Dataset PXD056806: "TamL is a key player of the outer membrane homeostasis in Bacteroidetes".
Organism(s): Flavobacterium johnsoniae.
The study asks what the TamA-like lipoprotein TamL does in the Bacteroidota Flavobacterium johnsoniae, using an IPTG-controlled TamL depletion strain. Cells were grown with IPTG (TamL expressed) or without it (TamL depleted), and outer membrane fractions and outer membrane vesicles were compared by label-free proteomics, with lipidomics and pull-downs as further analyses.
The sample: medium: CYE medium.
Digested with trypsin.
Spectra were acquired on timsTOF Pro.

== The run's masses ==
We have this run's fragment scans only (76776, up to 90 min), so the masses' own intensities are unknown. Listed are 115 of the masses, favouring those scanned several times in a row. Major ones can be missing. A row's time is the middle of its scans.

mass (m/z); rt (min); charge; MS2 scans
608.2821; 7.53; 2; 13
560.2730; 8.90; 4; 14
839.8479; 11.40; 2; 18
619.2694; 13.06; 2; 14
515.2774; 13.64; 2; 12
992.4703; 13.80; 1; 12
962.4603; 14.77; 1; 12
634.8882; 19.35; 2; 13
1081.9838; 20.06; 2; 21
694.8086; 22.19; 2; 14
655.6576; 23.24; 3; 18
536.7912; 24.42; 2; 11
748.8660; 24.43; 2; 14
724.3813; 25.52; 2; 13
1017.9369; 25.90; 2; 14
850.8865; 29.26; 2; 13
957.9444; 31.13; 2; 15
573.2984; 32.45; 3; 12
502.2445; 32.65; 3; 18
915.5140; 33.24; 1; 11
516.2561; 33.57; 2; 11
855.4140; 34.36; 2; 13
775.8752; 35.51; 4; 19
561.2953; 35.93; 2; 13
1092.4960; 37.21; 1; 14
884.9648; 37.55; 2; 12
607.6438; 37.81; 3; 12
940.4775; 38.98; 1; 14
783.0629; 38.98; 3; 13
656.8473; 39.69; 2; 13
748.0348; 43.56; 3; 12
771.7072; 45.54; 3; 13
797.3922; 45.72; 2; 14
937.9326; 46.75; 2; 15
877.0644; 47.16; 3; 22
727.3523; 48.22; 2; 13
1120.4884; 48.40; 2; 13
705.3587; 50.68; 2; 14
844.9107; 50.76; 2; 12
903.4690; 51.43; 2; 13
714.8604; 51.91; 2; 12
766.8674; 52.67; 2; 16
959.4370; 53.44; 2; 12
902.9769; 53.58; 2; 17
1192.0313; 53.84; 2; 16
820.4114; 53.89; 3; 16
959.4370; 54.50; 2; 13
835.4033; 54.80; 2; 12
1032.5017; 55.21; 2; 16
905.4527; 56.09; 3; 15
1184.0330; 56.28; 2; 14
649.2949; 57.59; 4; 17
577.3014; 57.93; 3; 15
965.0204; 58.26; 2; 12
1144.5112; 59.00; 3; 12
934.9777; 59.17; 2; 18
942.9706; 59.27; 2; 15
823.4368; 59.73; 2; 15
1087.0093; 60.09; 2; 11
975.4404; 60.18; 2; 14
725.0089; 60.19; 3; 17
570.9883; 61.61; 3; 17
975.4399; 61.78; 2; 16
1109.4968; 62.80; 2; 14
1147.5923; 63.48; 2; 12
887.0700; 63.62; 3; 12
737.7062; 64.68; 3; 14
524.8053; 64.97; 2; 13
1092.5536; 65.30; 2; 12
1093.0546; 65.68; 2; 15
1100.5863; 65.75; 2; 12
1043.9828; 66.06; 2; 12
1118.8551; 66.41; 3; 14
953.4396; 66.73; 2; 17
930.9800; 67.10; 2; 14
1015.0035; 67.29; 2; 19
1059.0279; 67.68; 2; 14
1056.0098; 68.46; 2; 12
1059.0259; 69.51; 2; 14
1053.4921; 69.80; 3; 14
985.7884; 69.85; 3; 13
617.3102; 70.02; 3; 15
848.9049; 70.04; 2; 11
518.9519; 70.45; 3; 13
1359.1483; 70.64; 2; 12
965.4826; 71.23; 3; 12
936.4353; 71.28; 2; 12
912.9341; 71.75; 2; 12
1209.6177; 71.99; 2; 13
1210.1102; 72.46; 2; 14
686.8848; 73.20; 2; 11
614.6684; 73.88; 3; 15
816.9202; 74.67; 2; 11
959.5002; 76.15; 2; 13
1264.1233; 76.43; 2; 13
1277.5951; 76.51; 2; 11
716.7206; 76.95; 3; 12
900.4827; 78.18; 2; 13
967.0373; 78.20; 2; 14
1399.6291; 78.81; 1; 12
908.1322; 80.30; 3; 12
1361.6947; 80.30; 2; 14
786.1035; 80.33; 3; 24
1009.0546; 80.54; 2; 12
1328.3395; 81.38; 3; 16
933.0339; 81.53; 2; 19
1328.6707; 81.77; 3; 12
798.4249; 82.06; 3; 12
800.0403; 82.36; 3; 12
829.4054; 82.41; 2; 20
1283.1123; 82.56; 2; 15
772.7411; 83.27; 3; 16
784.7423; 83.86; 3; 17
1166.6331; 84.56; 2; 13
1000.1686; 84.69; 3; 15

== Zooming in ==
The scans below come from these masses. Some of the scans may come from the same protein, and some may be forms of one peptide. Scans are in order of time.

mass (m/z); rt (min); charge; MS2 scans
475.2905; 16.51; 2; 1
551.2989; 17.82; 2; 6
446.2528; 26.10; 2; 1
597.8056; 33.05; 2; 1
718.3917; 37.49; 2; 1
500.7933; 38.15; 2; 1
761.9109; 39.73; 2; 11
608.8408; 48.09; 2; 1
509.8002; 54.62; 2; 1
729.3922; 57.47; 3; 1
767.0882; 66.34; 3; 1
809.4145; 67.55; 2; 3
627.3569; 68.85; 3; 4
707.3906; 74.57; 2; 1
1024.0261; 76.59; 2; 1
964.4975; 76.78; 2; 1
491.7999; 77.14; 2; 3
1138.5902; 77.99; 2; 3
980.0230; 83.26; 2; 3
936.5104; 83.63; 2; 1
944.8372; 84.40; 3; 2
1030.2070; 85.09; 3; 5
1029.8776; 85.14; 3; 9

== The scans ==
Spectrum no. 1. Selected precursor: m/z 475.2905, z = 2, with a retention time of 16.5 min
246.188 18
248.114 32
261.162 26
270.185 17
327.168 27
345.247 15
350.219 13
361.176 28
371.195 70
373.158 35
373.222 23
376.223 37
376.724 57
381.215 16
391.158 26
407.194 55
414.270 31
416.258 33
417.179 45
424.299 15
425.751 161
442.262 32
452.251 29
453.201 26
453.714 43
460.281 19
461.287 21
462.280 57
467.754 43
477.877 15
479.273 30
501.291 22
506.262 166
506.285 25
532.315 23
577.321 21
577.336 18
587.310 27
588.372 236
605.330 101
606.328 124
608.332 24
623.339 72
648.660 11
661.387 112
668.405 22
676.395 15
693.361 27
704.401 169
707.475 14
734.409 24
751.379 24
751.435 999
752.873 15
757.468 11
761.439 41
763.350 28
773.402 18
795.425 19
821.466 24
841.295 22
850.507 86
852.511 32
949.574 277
Annotation:
345.247 → y3
460.281 → y4
588.372 → y5
751.435 → y6
376.223 → y6^2+
850.507 → y7
425.751 → y7^2+
605.330 → b5
704.401 → b6
442.262 → y4-18
734.409 → y6-17
587.310 → b5-18
577.336 → a5
949.574 → parent
407.194 → internal-YKD
506.262 → internal-VYKD
Candidate: VVYKDVVK [confident]

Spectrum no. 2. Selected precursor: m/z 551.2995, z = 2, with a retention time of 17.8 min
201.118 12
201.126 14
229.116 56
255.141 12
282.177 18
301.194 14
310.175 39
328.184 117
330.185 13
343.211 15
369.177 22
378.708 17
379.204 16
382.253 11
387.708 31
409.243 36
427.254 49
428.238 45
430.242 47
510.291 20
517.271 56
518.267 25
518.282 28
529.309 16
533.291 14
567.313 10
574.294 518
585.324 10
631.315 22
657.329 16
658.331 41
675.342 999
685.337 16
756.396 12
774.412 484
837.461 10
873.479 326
Annotation:
343.211 → y3
430.242 → y4
517.271 → y5
574.294 → y6
675.342 → y7
774.412 → y8
387.708 → y8^2+
873.479 → y9
229.116 → b2
328.184 → b3
427.254 → b4
585.324 → b6
255.141 → y2-17
657.329 → y7-18
756.396 → y8-18
378.708 → y8-18^2+
428.238 → y9-18^2+
310.175 → b3-18
409.243 → b4-18
510.291 → b5-18
567.313 → b6-18
201.126 → a2
Candidate: EVVVTGSSAPR [confident]

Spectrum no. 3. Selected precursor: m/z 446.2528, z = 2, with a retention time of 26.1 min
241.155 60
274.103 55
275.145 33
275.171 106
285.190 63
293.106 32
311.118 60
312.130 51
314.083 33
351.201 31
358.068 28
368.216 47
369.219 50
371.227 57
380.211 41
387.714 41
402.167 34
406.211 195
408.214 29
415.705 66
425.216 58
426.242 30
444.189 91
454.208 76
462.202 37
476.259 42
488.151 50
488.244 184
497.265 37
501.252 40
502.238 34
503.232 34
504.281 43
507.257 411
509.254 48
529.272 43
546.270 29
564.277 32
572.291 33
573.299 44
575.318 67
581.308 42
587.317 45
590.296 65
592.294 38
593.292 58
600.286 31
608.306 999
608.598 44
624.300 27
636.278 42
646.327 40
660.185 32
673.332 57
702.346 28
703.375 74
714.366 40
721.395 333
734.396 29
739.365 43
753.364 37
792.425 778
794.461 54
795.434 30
Annotation:
275.171 → y3
406.211 → y4
507.257 → y5
608.306 → y6
721.395 → y7
792.425 → y8
590.296 → y6-18
703.375 → y7-18
387.714 → y8-18^2+
Candidate: VAITTMGAK [confident]

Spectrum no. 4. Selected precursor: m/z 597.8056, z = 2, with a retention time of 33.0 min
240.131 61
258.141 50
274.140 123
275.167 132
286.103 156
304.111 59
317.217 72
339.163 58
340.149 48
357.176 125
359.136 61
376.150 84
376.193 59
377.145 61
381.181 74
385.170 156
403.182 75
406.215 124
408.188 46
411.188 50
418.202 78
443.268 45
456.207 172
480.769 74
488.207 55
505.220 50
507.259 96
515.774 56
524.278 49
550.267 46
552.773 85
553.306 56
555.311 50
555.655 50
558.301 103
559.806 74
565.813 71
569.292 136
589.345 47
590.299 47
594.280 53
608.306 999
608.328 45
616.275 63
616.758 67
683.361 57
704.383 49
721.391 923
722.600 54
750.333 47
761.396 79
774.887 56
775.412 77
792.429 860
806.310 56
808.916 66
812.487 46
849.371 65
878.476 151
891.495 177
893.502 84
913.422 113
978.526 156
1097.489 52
Against scan 3, this peptide measures about 303.11 Da heavier. The peaks in common include scan 3's y4, y5, y6, y7 and y8.
Annotation:
406.215 → y4
507.259 → y5
608.306 → y6
721.391 → y7
792.429 → y8
891.495 → y9
978.526 → y10
304.111 → b3
403.182 → b4
590.299 → y6-18
524.278 → y11-18^2+
286.103 → b3-18
385.170 → b4-18
456.207 → b5-18
569.292 → b6-18
274.140 → internal-SSV
Candidate: ESSVAITTMGAK [confident]

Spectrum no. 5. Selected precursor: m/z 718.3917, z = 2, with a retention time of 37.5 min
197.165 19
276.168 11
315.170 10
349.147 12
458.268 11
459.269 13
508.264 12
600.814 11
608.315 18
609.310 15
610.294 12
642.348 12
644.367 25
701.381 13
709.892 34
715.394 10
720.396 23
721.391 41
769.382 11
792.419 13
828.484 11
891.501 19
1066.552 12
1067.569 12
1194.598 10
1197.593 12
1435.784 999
Compared with scan 4, this peptide measures about 241.17 Da heavier. The peaks in common include scan 4's y6, y7, y8 and y9. Shifted by that mass: scan 4's b4 to 644.367 (b6 here).
Annotation:
608.315 → y6
721.391 → y7
792.419 → y8
891.501 → y9
1194.598 → y12
458.268 → b4
644.367 → b6
715.394 → b7
828.484 → b8
600.814 → b12-18^2+
709.892 → parent-17^2+
1435.784 → parent
Candidate: KLESSVAITTMGAK [fairly confident]

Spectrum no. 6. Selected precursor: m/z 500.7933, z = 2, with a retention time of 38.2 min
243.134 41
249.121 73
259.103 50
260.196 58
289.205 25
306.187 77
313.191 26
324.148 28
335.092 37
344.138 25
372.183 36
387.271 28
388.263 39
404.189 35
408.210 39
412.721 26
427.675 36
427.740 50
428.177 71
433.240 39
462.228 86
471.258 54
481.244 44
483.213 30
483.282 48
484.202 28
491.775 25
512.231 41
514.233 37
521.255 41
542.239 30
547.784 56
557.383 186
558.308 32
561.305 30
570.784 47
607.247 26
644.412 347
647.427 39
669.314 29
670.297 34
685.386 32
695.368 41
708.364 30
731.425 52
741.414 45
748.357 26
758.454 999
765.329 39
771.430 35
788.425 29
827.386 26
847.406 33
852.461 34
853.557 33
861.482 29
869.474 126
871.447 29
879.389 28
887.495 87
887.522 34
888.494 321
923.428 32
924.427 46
Annotation:
387.271 → y3
557.383 → y5
644.412 → y6
758.454 → y7
887.495 → y8
243.134 → b2
741.414 → y7-17
869.474 → y8-18
483.213 → b5-18
484.202 → b5-17
695.368 → b7-18
259.103 → internal-NSG
Candidate: IENSGLVLR [confident]

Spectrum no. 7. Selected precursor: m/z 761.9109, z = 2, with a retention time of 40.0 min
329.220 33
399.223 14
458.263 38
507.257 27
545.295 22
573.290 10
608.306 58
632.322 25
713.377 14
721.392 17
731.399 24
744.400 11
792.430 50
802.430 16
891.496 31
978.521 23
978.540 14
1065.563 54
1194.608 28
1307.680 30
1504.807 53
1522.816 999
Against scan 5, the neutral mass is about 87.04 Da heavier. Recurring here: scan 5's y6, y7, y8, y9 and y12. Moved by the same mass: that scan's b4 to 545.295 (b5 here), b6 to 731.399 (b7 here), b7 to 802.430 (b8 here).
Annotation:
507.257 → y5
608.306 → y6
721.392 → y7
792.430 → y8
891.496 → y9
978.521 → y10
1065.563 → y11
1194.608 → y12
1307.680 → y13
329.220 → b3
458.263 → b4
545.295 → b5
632.322 → b6
731.399 → b7
802.430 → b8
713.377 → b7-18
1522.816 → parent
Candidate: SKLESSVAITTMGAK [confident]

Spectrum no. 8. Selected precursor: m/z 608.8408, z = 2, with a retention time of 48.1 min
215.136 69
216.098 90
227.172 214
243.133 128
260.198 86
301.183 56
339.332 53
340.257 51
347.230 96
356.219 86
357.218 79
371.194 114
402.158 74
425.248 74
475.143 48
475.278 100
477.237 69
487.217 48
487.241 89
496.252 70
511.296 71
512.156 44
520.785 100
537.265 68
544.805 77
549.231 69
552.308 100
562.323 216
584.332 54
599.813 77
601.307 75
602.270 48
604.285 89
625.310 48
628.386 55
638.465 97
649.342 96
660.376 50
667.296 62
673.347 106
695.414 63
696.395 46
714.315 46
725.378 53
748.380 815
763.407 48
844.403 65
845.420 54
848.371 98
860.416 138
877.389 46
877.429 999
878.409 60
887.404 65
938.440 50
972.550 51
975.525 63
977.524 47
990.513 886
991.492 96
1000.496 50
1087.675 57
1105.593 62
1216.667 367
Annotation:
260.198 → y2
347.230 → y3
562.323 → y5
748.380 → y7
877.429 → y8
990.513 → y9
552.308 → y10^2+
227.172 → b2
340.257 → b3
673.347 → y6-18
860.416 → y8-17
487.241 → y9-17^2+
216.098 → internal-SQ
243.133 → internal-LE
356.219 → internal-LLE
Candidate: LLLEGESQSLK [confident]

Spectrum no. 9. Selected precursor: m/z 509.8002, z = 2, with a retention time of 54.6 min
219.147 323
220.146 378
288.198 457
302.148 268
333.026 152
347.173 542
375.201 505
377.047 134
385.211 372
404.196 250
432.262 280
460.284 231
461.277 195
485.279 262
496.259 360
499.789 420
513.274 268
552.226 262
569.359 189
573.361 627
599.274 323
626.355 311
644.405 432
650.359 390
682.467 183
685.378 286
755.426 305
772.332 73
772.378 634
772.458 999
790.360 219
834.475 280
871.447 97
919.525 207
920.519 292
Annotation:
460.284 → y4
573.361 → y5
644.405 → y6
772.458 → y7
919.525 → y8
375.201 → b3
755.426 → y7-17
219.147 → a2
347.173 → internal-FQA
385.211 → internal-AIEA
Candidate: VFQAIEAIK [confident]

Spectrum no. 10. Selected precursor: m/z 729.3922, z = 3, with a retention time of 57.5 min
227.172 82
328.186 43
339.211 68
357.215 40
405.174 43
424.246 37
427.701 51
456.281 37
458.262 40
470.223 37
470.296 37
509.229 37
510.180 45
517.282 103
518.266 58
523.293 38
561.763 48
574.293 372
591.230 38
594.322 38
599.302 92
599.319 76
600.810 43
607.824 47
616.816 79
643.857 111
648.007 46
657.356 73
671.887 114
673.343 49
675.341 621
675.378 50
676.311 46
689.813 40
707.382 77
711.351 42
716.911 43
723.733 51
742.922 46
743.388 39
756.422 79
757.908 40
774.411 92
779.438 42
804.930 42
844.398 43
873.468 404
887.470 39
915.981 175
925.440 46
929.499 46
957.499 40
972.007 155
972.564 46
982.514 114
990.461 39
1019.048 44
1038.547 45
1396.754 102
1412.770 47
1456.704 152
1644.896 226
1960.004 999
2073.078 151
Against scan 2, the neutral mass is about 1084.57 Da heavier. The peaks in common include scan 2's y5, y6, y7, y8 and y9. Moved by the same mass: scan 2's b3 to 1412.770 (b13 here).
Annotation:
517.282 → y5
574.293 → y6
675.341 → y7
774.411 → y8
873.468 → y9
972.564 → y10
671.887 → y13^2+
779.438 → y15^2+
1644.896 → y16
887.470 → y17^2+
915.981 → y18^2+
1960.004 → y19
2073.078 → y20
227.172 → b2
844.398 → b8
957.499 → b9
607.824 → b11^2+
657.356 → b12^2+
1412.770 → b13
756.422 → b14^2+
972.007 → y19-17^2+
599.302 → b11-17^2+
929.499 → a9
723.733 → parent-17^3+
328.186 → internal-EVV
357.215 → internal-KEV
456.281 → internal-KEVV
458.262 → internal-SLKE
470.296 → internal-LKEV
Candidate: LLEGESQSLKEVVVTGSSAPR [confident]

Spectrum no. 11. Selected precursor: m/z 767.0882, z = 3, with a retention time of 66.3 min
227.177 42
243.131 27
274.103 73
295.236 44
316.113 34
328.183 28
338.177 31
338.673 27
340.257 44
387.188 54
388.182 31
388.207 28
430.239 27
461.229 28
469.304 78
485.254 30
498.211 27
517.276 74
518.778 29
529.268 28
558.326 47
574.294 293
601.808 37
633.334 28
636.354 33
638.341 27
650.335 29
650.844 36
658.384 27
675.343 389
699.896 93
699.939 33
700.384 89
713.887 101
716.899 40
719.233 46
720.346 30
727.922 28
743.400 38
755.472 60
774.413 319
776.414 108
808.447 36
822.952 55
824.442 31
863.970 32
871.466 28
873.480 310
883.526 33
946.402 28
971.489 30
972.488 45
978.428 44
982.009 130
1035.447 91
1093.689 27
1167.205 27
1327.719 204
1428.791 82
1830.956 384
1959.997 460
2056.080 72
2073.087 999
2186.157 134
Against scan 10, this peptide measures about 113.09 Da heavier. The peaks in common include scan 10's b2, y5, y6, y7, y8, y9, y19 and y20. Shifted by that mass, divided by the ion's charge: scan 10's b12^2+ to 713.887 (b13^2+ here).
Annotation:
430.239 → y4
517.276 → y5
574.294 → y6
675.343 → y7
338.177 → y7^2+
774.413 → y8
873.480 → y9
822.952 → y16^2+
1830.956 → y18
1959.997 → y19
2073.087 → y20
2186.157 → y21
227.177 → b2
340.257 → b3
469.304 → b4
1327.719 → b12
713.887 → b13^2+
971.489 → y19-18^2+
2056.080 → y20-17
274.103 → internal-GES
316.113 → internal-EGE
Candidate: LLLEGESQSLKEVVVTGSSAPR [confident]

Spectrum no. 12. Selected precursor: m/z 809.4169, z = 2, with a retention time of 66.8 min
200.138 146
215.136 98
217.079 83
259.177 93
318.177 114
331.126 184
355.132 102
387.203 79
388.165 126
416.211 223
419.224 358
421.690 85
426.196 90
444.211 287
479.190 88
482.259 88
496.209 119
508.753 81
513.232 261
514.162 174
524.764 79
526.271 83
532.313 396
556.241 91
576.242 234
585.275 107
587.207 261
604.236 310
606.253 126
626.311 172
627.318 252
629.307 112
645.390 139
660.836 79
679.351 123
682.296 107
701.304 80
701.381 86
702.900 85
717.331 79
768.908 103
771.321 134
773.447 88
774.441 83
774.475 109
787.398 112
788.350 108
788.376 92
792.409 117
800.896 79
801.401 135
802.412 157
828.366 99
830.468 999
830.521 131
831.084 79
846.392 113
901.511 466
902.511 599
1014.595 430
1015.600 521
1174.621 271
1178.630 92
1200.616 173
Annotation:
318.177 → y3
419.224 → y4
532.313 → y5
645.390 → y6
773.447 → y7
830.468 → y8
901.511 → y9
1014.595 → y10
1174.621 → y11
701.381 → y13^2+
217.079 → b2
331.126 → b3
444.211 → b4
604.236 → b5
717.331 → b6
788.350 → b7
426.196 → b4-18
587.207 → b5-17
771.321 → b7-17
828.366 → b8-17
416.211 → a4
576.242 → a5
800.896 → parent-17^2+
387.203 → internal-LC[Carbamidomethyl]I
388.165 → internal-NLC[Carbamidomethyl]
801.401 → parent-17^2+ M+1
1015.600 → y10 M+1
Candidate: TDNLC[Carbamidomethyl]IAGQILTGNK [confident]

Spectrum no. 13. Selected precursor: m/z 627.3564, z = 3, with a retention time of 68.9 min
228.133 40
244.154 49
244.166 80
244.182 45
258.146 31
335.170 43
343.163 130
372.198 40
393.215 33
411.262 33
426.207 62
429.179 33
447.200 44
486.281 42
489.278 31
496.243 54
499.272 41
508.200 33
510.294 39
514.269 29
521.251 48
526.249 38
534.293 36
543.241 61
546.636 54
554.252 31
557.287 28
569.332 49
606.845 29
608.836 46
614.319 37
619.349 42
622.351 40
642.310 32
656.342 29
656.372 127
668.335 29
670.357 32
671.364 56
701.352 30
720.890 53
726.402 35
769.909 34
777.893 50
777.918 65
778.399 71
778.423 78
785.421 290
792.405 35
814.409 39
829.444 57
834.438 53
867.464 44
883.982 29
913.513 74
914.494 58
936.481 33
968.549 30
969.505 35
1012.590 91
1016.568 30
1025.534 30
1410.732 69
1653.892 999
Annotation:
244.166 → y2
785.421 → y7
393.215 → y7^2+
913.513 → y8
1012.590 → y9
606.845 → y11^2+
656.372 → y12^2+
720.890 → y13^2+
777.918 → y14^2+
1653.892 → y15
883.982 → y16^2+
569.332 → b5
867.464 → b16^2+
670.357 → y6-18
343.163 → internal-VNE
429.179 → internal-PMAE
778.423 → y14^2+ M+1
Candidate: LIVNEVEAVKPMAELPK [confident]

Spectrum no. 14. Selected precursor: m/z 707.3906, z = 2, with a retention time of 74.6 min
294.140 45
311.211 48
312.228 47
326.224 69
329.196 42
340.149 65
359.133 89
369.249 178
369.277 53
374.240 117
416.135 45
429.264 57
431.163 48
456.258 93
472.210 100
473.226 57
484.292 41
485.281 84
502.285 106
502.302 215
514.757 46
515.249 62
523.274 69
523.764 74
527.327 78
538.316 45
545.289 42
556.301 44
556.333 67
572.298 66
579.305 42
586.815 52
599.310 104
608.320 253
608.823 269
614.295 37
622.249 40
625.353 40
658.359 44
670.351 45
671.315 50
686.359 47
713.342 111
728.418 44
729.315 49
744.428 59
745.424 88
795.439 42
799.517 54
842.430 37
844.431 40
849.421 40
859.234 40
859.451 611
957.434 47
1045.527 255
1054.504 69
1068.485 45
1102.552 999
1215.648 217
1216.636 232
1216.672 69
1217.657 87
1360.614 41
Annotation:
374.240 → y3
502.302 → y4
744.428 → y6
859.451 → y7
1045.527 → y8
523.274 → y8^2+
1102.552 → y9
1215.648 → y10
608.320 → y10^2+
312.228 → b3
369.249 → b4
670.351 → b6
485.281 → y4-17
842.430 → y7-17
514.757 → y8-17^2+
599.310 → y10-18^2+
359.133 → internal-GWD
456.258 → internal-VLGW
608.823 → y10^2+ M+1
Candidate: VVLGWDELQNLK [confident]

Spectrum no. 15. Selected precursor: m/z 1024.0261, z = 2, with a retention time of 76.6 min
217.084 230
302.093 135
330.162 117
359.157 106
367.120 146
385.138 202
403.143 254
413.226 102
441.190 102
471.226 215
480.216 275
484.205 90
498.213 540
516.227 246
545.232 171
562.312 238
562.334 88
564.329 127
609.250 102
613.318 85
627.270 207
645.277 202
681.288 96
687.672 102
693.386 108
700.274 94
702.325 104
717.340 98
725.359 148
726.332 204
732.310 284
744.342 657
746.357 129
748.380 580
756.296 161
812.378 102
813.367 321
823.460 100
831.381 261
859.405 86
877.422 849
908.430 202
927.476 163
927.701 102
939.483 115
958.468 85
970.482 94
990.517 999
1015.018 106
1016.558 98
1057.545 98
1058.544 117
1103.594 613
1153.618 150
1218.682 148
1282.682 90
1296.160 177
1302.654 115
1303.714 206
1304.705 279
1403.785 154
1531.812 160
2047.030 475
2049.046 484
Compared with scan 8, this peptide measures about 830.37 Da heavier. Shared peaks include scan 8's y5, y7, y8 and y9. Moved by the same mass: that scan's b2 to 1057.545 (b10 here).
Annotation:
562.312 → y5
748.380 → y7
877.422 → y8
990.517 → y9
1103.594 → y10
1303.714 → y12
1531.812 → y14
403.143 → b4
516.227 → b5
645.277 → b6
744.342 → b7
831.381 → b8
1057.545 → b10
859.405 → y8-18
693.386 → y13-17^2+
385.138 → b4-18
498.213 → b5-18
627.270 → b6-18
726.332 → b7-18
813.367 → b8-18
1015.018 → parent-18^2+
217.084 → internal-ES
1058.544 → b10 M+1
Candidate: EGESIEVSLLLEGESQSLK [confident]

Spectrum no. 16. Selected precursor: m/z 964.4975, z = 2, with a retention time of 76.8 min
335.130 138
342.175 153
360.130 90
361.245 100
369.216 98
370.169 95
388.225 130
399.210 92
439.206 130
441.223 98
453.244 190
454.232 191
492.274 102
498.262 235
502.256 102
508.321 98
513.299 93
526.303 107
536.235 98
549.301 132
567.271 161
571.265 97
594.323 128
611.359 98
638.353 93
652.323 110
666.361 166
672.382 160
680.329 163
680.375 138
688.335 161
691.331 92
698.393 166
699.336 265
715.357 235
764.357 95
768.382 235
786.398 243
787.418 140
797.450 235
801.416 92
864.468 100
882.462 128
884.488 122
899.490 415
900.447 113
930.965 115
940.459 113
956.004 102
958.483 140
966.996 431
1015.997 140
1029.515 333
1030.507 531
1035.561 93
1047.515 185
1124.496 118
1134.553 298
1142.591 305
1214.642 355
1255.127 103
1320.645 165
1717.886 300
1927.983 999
Annotation:
454.232 → y4
688.335 → y6
801.416 → y7
1029.515 → y9
1142.591 → y10
502.256 → b5
715.357 → b7
786.398 → b8
899.490 → b9
369.216 → b4-18
768.382 → b8-18
882.462 → b9-17
956.004 → parent-17^2+
1927.983 → parent
Candidate: TTALDNVALPMIYAGYSK [fairly confident]

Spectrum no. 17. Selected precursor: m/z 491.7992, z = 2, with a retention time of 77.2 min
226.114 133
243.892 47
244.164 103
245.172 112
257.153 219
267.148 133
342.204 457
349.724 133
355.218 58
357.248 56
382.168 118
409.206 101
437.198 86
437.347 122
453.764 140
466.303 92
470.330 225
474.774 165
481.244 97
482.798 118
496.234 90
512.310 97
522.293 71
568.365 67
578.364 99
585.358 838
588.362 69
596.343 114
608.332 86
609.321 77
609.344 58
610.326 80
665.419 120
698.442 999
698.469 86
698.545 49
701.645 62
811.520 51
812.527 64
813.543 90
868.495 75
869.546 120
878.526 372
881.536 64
Annotation:
244.164 → y2
357.248 → y3
470.330 → y4
585.358 → y5
698.442 → y6
349.724 → y6^2+
811.520 → y7
496.234 → b5-17
608.332 → b6-18
609.321 → b6-17
Candidate: NGLLDLLPK [confident]

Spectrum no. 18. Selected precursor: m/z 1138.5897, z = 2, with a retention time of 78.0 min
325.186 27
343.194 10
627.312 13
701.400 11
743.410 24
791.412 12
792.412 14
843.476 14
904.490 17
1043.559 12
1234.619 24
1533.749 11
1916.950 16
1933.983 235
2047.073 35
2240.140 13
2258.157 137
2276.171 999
Annotation:
791.412 → y7
904.490 → y8
1234.619 → y12
1533.749 → y15
1933.983 → y19
2047.073 → y20
343.194 → b3
743.410 → b7
1916.950 → y19-17
325.186 → b3-18
627.312 → b6-17
2276.171 → parent
Candidate: QTIPGFVVEASGGEIGNNLFAR [fairly confident]

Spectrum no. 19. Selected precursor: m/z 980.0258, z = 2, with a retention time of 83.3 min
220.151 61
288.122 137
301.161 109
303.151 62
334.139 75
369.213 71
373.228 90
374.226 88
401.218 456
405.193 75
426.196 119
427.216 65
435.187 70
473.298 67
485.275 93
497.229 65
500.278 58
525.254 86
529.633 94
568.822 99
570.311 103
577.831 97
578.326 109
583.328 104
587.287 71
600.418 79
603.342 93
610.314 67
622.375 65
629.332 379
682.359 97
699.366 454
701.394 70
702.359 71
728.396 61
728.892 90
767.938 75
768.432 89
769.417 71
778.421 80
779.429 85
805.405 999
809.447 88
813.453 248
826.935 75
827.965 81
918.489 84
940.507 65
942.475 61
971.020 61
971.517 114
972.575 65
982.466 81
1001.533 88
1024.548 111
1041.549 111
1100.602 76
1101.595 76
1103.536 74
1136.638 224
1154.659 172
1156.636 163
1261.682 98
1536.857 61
Annotation:
405.193 → y4
805.405 → y8
918.489 → y9
699.366 → b8
940.507 → b10
1041.549 → b11
288.122 → y3-18
1001.533 → y10-18
426.196 → b5-18
497.229 → b6-18
1136.638 → b12-18
1536.857 → b16-18
971.020 → parent-18^2+
971.517 → parent-17^2+
369.213 → internal-TIPG
401.218 → internal-PGFV
Candidate: APSSTAALLQTIPGFVVEAS [fairly confident]

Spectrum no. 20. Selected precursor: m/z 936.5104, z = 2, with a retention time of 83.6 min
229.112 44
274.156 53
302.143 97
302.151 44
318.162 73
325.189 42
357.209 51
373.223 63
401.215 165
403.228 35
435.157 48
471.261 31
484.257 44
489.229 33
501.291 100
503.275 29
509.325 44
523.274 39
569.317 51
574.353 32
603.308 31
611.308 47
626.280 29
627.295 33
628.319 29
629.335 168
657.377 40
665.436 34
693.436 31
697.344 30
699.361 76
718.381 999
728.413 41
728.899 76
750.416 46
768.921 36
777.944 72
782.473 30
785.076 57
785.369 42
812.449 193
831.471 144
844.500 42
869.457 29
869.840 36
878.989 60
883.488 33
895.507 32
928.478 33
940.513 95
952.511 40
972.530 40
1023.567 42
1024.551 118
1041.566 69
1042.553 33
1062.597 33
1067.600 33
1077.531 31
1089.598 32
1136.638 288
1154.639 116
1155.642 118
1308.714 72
Against scan 19, this peptide measures about 87.03 Da lighter. The peaks in common include scan 19's b8, b10 and b11. Moved by the same mass: scan 19's y4 to 318.162 (y3 here), y8 to 718.381 (y7 here), y9 to 831.471 (y8 here).
Annotation:
318.162 → y3
718.381 → y7
831.471 → y8
699.361 → b8
812.449 → b9
940.513 → b10
1041.566 → b11
1154.639 → b12
1308.714 → b14
603.308 → y6-18
1042.553 → y10-18
1155.642 → y11-18
1023.567 → b11-18
1024.551 → b11-17
1136.638 → b12-18
302.151 → internal-PGF
401.215 → internal-PGFV
Candidate: APSSTAALLQTIPGFVVEA [fairly confident]

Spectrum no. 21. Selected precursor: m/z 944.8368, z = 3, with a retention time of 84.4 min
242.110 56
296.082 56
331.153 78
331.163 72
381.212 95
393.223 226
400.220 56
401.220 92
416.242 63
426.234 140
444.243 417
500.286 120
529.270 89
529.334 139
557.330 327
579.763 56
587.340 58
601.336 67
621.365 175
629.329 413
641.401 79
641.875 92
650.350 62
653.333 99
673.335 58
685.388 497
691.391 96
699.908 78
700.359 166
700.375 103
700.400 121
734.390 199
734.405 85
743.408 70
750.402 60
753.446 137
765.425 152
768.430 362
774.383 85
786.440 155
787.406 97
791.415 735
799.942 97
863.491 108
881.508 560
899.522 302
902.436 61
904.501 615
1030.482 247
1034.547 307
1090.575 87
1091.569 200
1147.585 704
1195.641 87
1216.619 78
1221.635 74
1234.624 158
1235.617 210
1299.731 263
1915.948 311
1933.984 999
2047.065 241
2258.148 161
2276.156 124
Compared with scan 18, the neutral mass is about 556.32 Da heavier. The peaks in common include scan 18's y7, y8, y12, y19 and y20. Moved by the same mass: scan 18's b3 to 899.522 (b9 here), b7 to 1299.731 (b13 here).
Annotation:
393.223 → y3
734.390 → y6
791.415 → y7
904.501 → y8
1090.575 → y10
1147.585 → y11
1234.624 → y12
653.333 → y13^2+
1933.984 → y19
2047.065 → y20
2276.156 → y22
331.163 → b4
444.243 → b5
557.330 → b6
685.388 → b7
786.440 → b8
899.522 → b9
1299.731 → b13
774.383 → y7-17
1216.619 → y12-18
1915.948 → y19-18
2258.148 → y22-18
242.110 → b3-18
426.234 → b5-18
768.430 → b8-18
881.508 → b9-18
529.334 → a6
401.220 → internal-PGFV
500.286 → internal-PGFVV
629.329 → internal-PGFVVE
1235.617 → y12 M+1
Candidate: STAALLQTIPGFVVEASGGEIGNNLFAR [confident]

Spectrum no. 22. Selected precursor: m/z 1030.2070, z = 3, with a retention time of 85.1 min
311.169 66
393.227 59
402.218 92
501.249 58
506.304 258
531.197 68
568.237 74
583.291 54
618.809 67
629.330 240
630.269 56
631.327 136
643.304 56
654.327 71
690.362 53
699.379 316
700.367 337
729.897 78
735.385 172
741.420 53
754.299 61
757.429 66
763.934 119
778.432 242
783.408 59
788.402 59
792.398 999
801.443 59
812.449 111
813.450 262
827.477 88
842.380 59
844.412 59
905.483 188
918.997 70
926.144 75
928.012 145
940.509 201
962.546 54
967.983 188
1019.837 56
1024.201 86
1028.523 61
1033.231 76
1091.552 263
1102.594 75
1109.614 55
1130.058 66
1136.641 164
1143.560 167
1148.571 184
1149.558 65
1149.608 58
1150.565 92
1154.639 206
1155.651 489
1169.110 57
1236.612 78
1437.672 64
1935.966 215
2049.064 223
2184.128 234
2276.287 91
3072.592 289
Compared with scan 20, the neutral mass is about 1216.59 Da heavier. Recurring here: that scan's b9, b10 and b12.
Annotation:
393.227 → y3
506.304 → y4
311.169 → y5^2+
735.385 → y6
792.398 → y7
905.483 → y8
1091.552 → y10
1148.571 → y11
967.983 → y19^2+
699.379 → b8
812.449 → b9
940.509 → b10
1154.639 → b12
2184.128 → b23
1130.058 → y22-18^2+
1136.641 → b12-18
1024.201 → parent-18^3+
629.330 → internal-PGFVVE
Candidate: APSSTAALLQTIPGFVVEASGGEIGNN[Deamidated]LFAR [tentative]; or APSSTAALLQTIPGFVVEASGGEIGN[Deamidated]NLFAR [doubtful]

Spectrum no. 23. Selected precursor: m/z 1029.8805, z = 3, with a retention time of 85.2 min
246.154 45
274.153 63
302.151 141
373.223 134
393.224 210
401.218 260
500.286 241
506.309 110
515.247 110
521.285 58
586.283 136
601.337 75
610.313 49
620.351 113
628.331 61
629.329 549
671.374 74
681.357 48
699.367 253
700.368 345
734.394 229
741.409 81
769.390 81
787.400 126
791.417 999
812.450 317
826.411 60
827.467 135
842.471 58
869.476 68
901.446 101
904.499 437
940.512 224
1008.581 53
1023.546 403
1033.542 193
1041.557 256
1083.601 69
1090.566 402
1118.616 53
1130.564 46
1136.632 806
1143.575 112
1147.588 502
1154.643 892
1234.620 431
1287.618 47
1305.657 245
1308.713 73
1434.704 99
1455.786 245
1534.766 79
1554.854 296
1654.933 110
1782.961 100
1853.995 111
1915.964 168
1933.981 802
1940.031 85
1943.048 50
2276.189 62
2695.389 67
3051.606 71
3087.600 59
Relative to scan 21, this peptide measures about 255.13 Da heavier. Recurring here: that scan's y3, y6, y7, y8, y10, y11, y12 and y19. Shifted by that mass: scan 21's b4 to 586.283 (b7 here), b5 to 699.367 (b8 here), b6 to 812.450 (b9 here), b7 to 940.512 (b10 here), b8 to 1041.557 (b11 here).
Annotation:
246.154 → y2
393.224 → y3
506.309 → y4
620.351 → y5
734.394 → y6
791.417 → y7
904.499 → y8
1033.542 → y9
1090.566 → y10
1147.588 → y11
1234.620 → y12
1305.657 → y13
1434.704 → y14
1933.981 → y19
515.247 → b6
586.283 → b7
699.367 → b8
812.450 → b9
940.512 → b10
1041.557 → b11
1154.643 → b12
1308.713 → b14
1455.786 → b15
1554.854 → b16
1782.961 → b18
1853.995 → b19
2695.389 → b28
1130.564 → y11-17
1915.964 → y19-18
681.357 → b8-18
1023.546 → b11-18
1136.632 → b12-18
671.374 → a8
3087.600 → parent
302.151 → internal-PGF
401.218 → internal-PGFV
500.286 → internal-PGFVV
629.329 → internal-PGFVVE
Candidate: APSSTAALLQTIPGFVVEASGGEIGNNLFAR [confident]

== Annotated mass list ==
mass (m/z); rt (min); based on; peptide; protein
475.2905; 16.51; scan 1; VVYKDVVK; araA
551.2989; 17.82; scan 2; EVVVTGSSAPR; Outer membrane receptor proteins, mostly Fe transport (A0A1M5H4G5)
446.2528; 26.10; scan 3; VAITTMGAK; Outer membrane receptor proteins, mostly Fe transport (A0A1M5H4G5)
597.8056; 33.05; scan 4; ESSVAITTMGAK; Outer membrane receptor proteins, mostly Fe transport (A0A1M5H4G5)
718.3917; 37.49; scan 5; KLESSVAITTMGAK; Outer membrane receptor proteins, mostly Fe transport (A0A1M5H4G5)
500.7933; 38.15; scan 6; IENSGLVLR; Hydrogenase expression/formation protein HypD (A5FCZ4)
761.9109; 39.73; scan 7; SKLESSVAITTMGAK; Outer membrane receptor proteins, mostly Fe transport (A0A1M5H4G5)
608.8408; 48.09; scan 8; LLLEGESQSLK; Outer membrane receptor proteins, mostly Fe transport (A0A1M5H4G5)
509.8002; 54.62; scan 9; VFQAIEAIK; argininosuccinate synthase (A5FEC7)
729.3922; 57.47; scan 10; LLEGESQSLKEVVVTGSSAPR; Outer membrane receptor proteins, mostly Fe transport (A0A1M5H4G5)
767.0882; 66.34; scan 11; LLLEGESQSLKEVVVTGSSAPR; Outer membrane receptor proteins, mostly Fe transport (A0A1M5H4G5)
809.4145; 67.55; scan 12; TDNLC[Carbamidomethyl]IAGQILTGNK; Hydrogenase expression/formation protein HypD (A5FCZ4)
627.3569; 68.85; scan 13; LIVNEVEAVKPMAELPK; araA
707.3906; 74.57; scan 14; VVLGWDELQNLK; araA
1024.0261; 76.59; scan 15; EGESIEVSLLLEGESQSLK; Outer membrane receptor proteins, mostly Fe transport (A0A1M5H4G5)
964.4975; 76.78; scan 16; TTALDNVALPMIYAGYSK; Macrolide ABC transporter ATP-binding protein (A0A1J7CDA8)
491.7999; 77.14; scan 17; NGLLDLLPK; Hydrogenase expression/formation protein HypD (A5FCZ4)
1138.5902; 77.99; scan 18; QTIPGFVVEASGGEIGNNLFAR; Outer membrane receptor proteins, mostly Fe transport (A0A1M5H4G5)
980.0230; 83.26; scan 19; APSSTAALLQTIPGFVVEAS; Outer membrane receptor proteins, mostly Fe transport (A0A1M5H4G5)
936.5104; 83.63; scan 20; APSSTAALLQTIPGFVVEA; Outer membrane receptor proteins, mostly Fe transport (A0A1M5H4G5)
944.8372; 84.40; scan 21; STAALLQTIPGFVVEASGGEIGNNLFAR; Outer membrane receptor proteins, mostly Fe transport (A0A1M5H4G5)
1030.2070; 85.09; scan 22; APSSTAALLQTIPGFVVEASGGEIGNN[Deamidated]LFAR (site uncertain); Outer membrane receptor proteins, mostly Fe transport (A0A1M5H4G5)
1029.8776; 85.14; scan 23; APSSTAALLQTIPGFVVEASGGEIGNNLFAR; Outer membrane receptor proteins, mostly Fe transport (A0A1M5H4G5)

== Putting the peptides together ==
- Scans 1, 13 and 14: 3 peptides of L-arabinose isomerase (araA, A5FKW3). These scans cover residues 48-55, 166-177 and 404-420 of its 502 residues.
- Scans 2, 3, 4, 5, 7, 8, 10, 11, 15, 18, 19, 20, 21, 22 and 23: 14 peptides of Outer membrane receptor proteins, mostly Fe transport (SAMN05444388_101690, A0A1M5H4G5). These scans cover residues 96-140 and 146-176 of its 879 residues.
- Scans 6, 12 and 17: 3 peptides of Hydrogenase expression/formation protein HypD (Fjoh_3912, A5FCZ4). These scans cover residues 44-52, 279-287 and 308-322 of its 358 residues.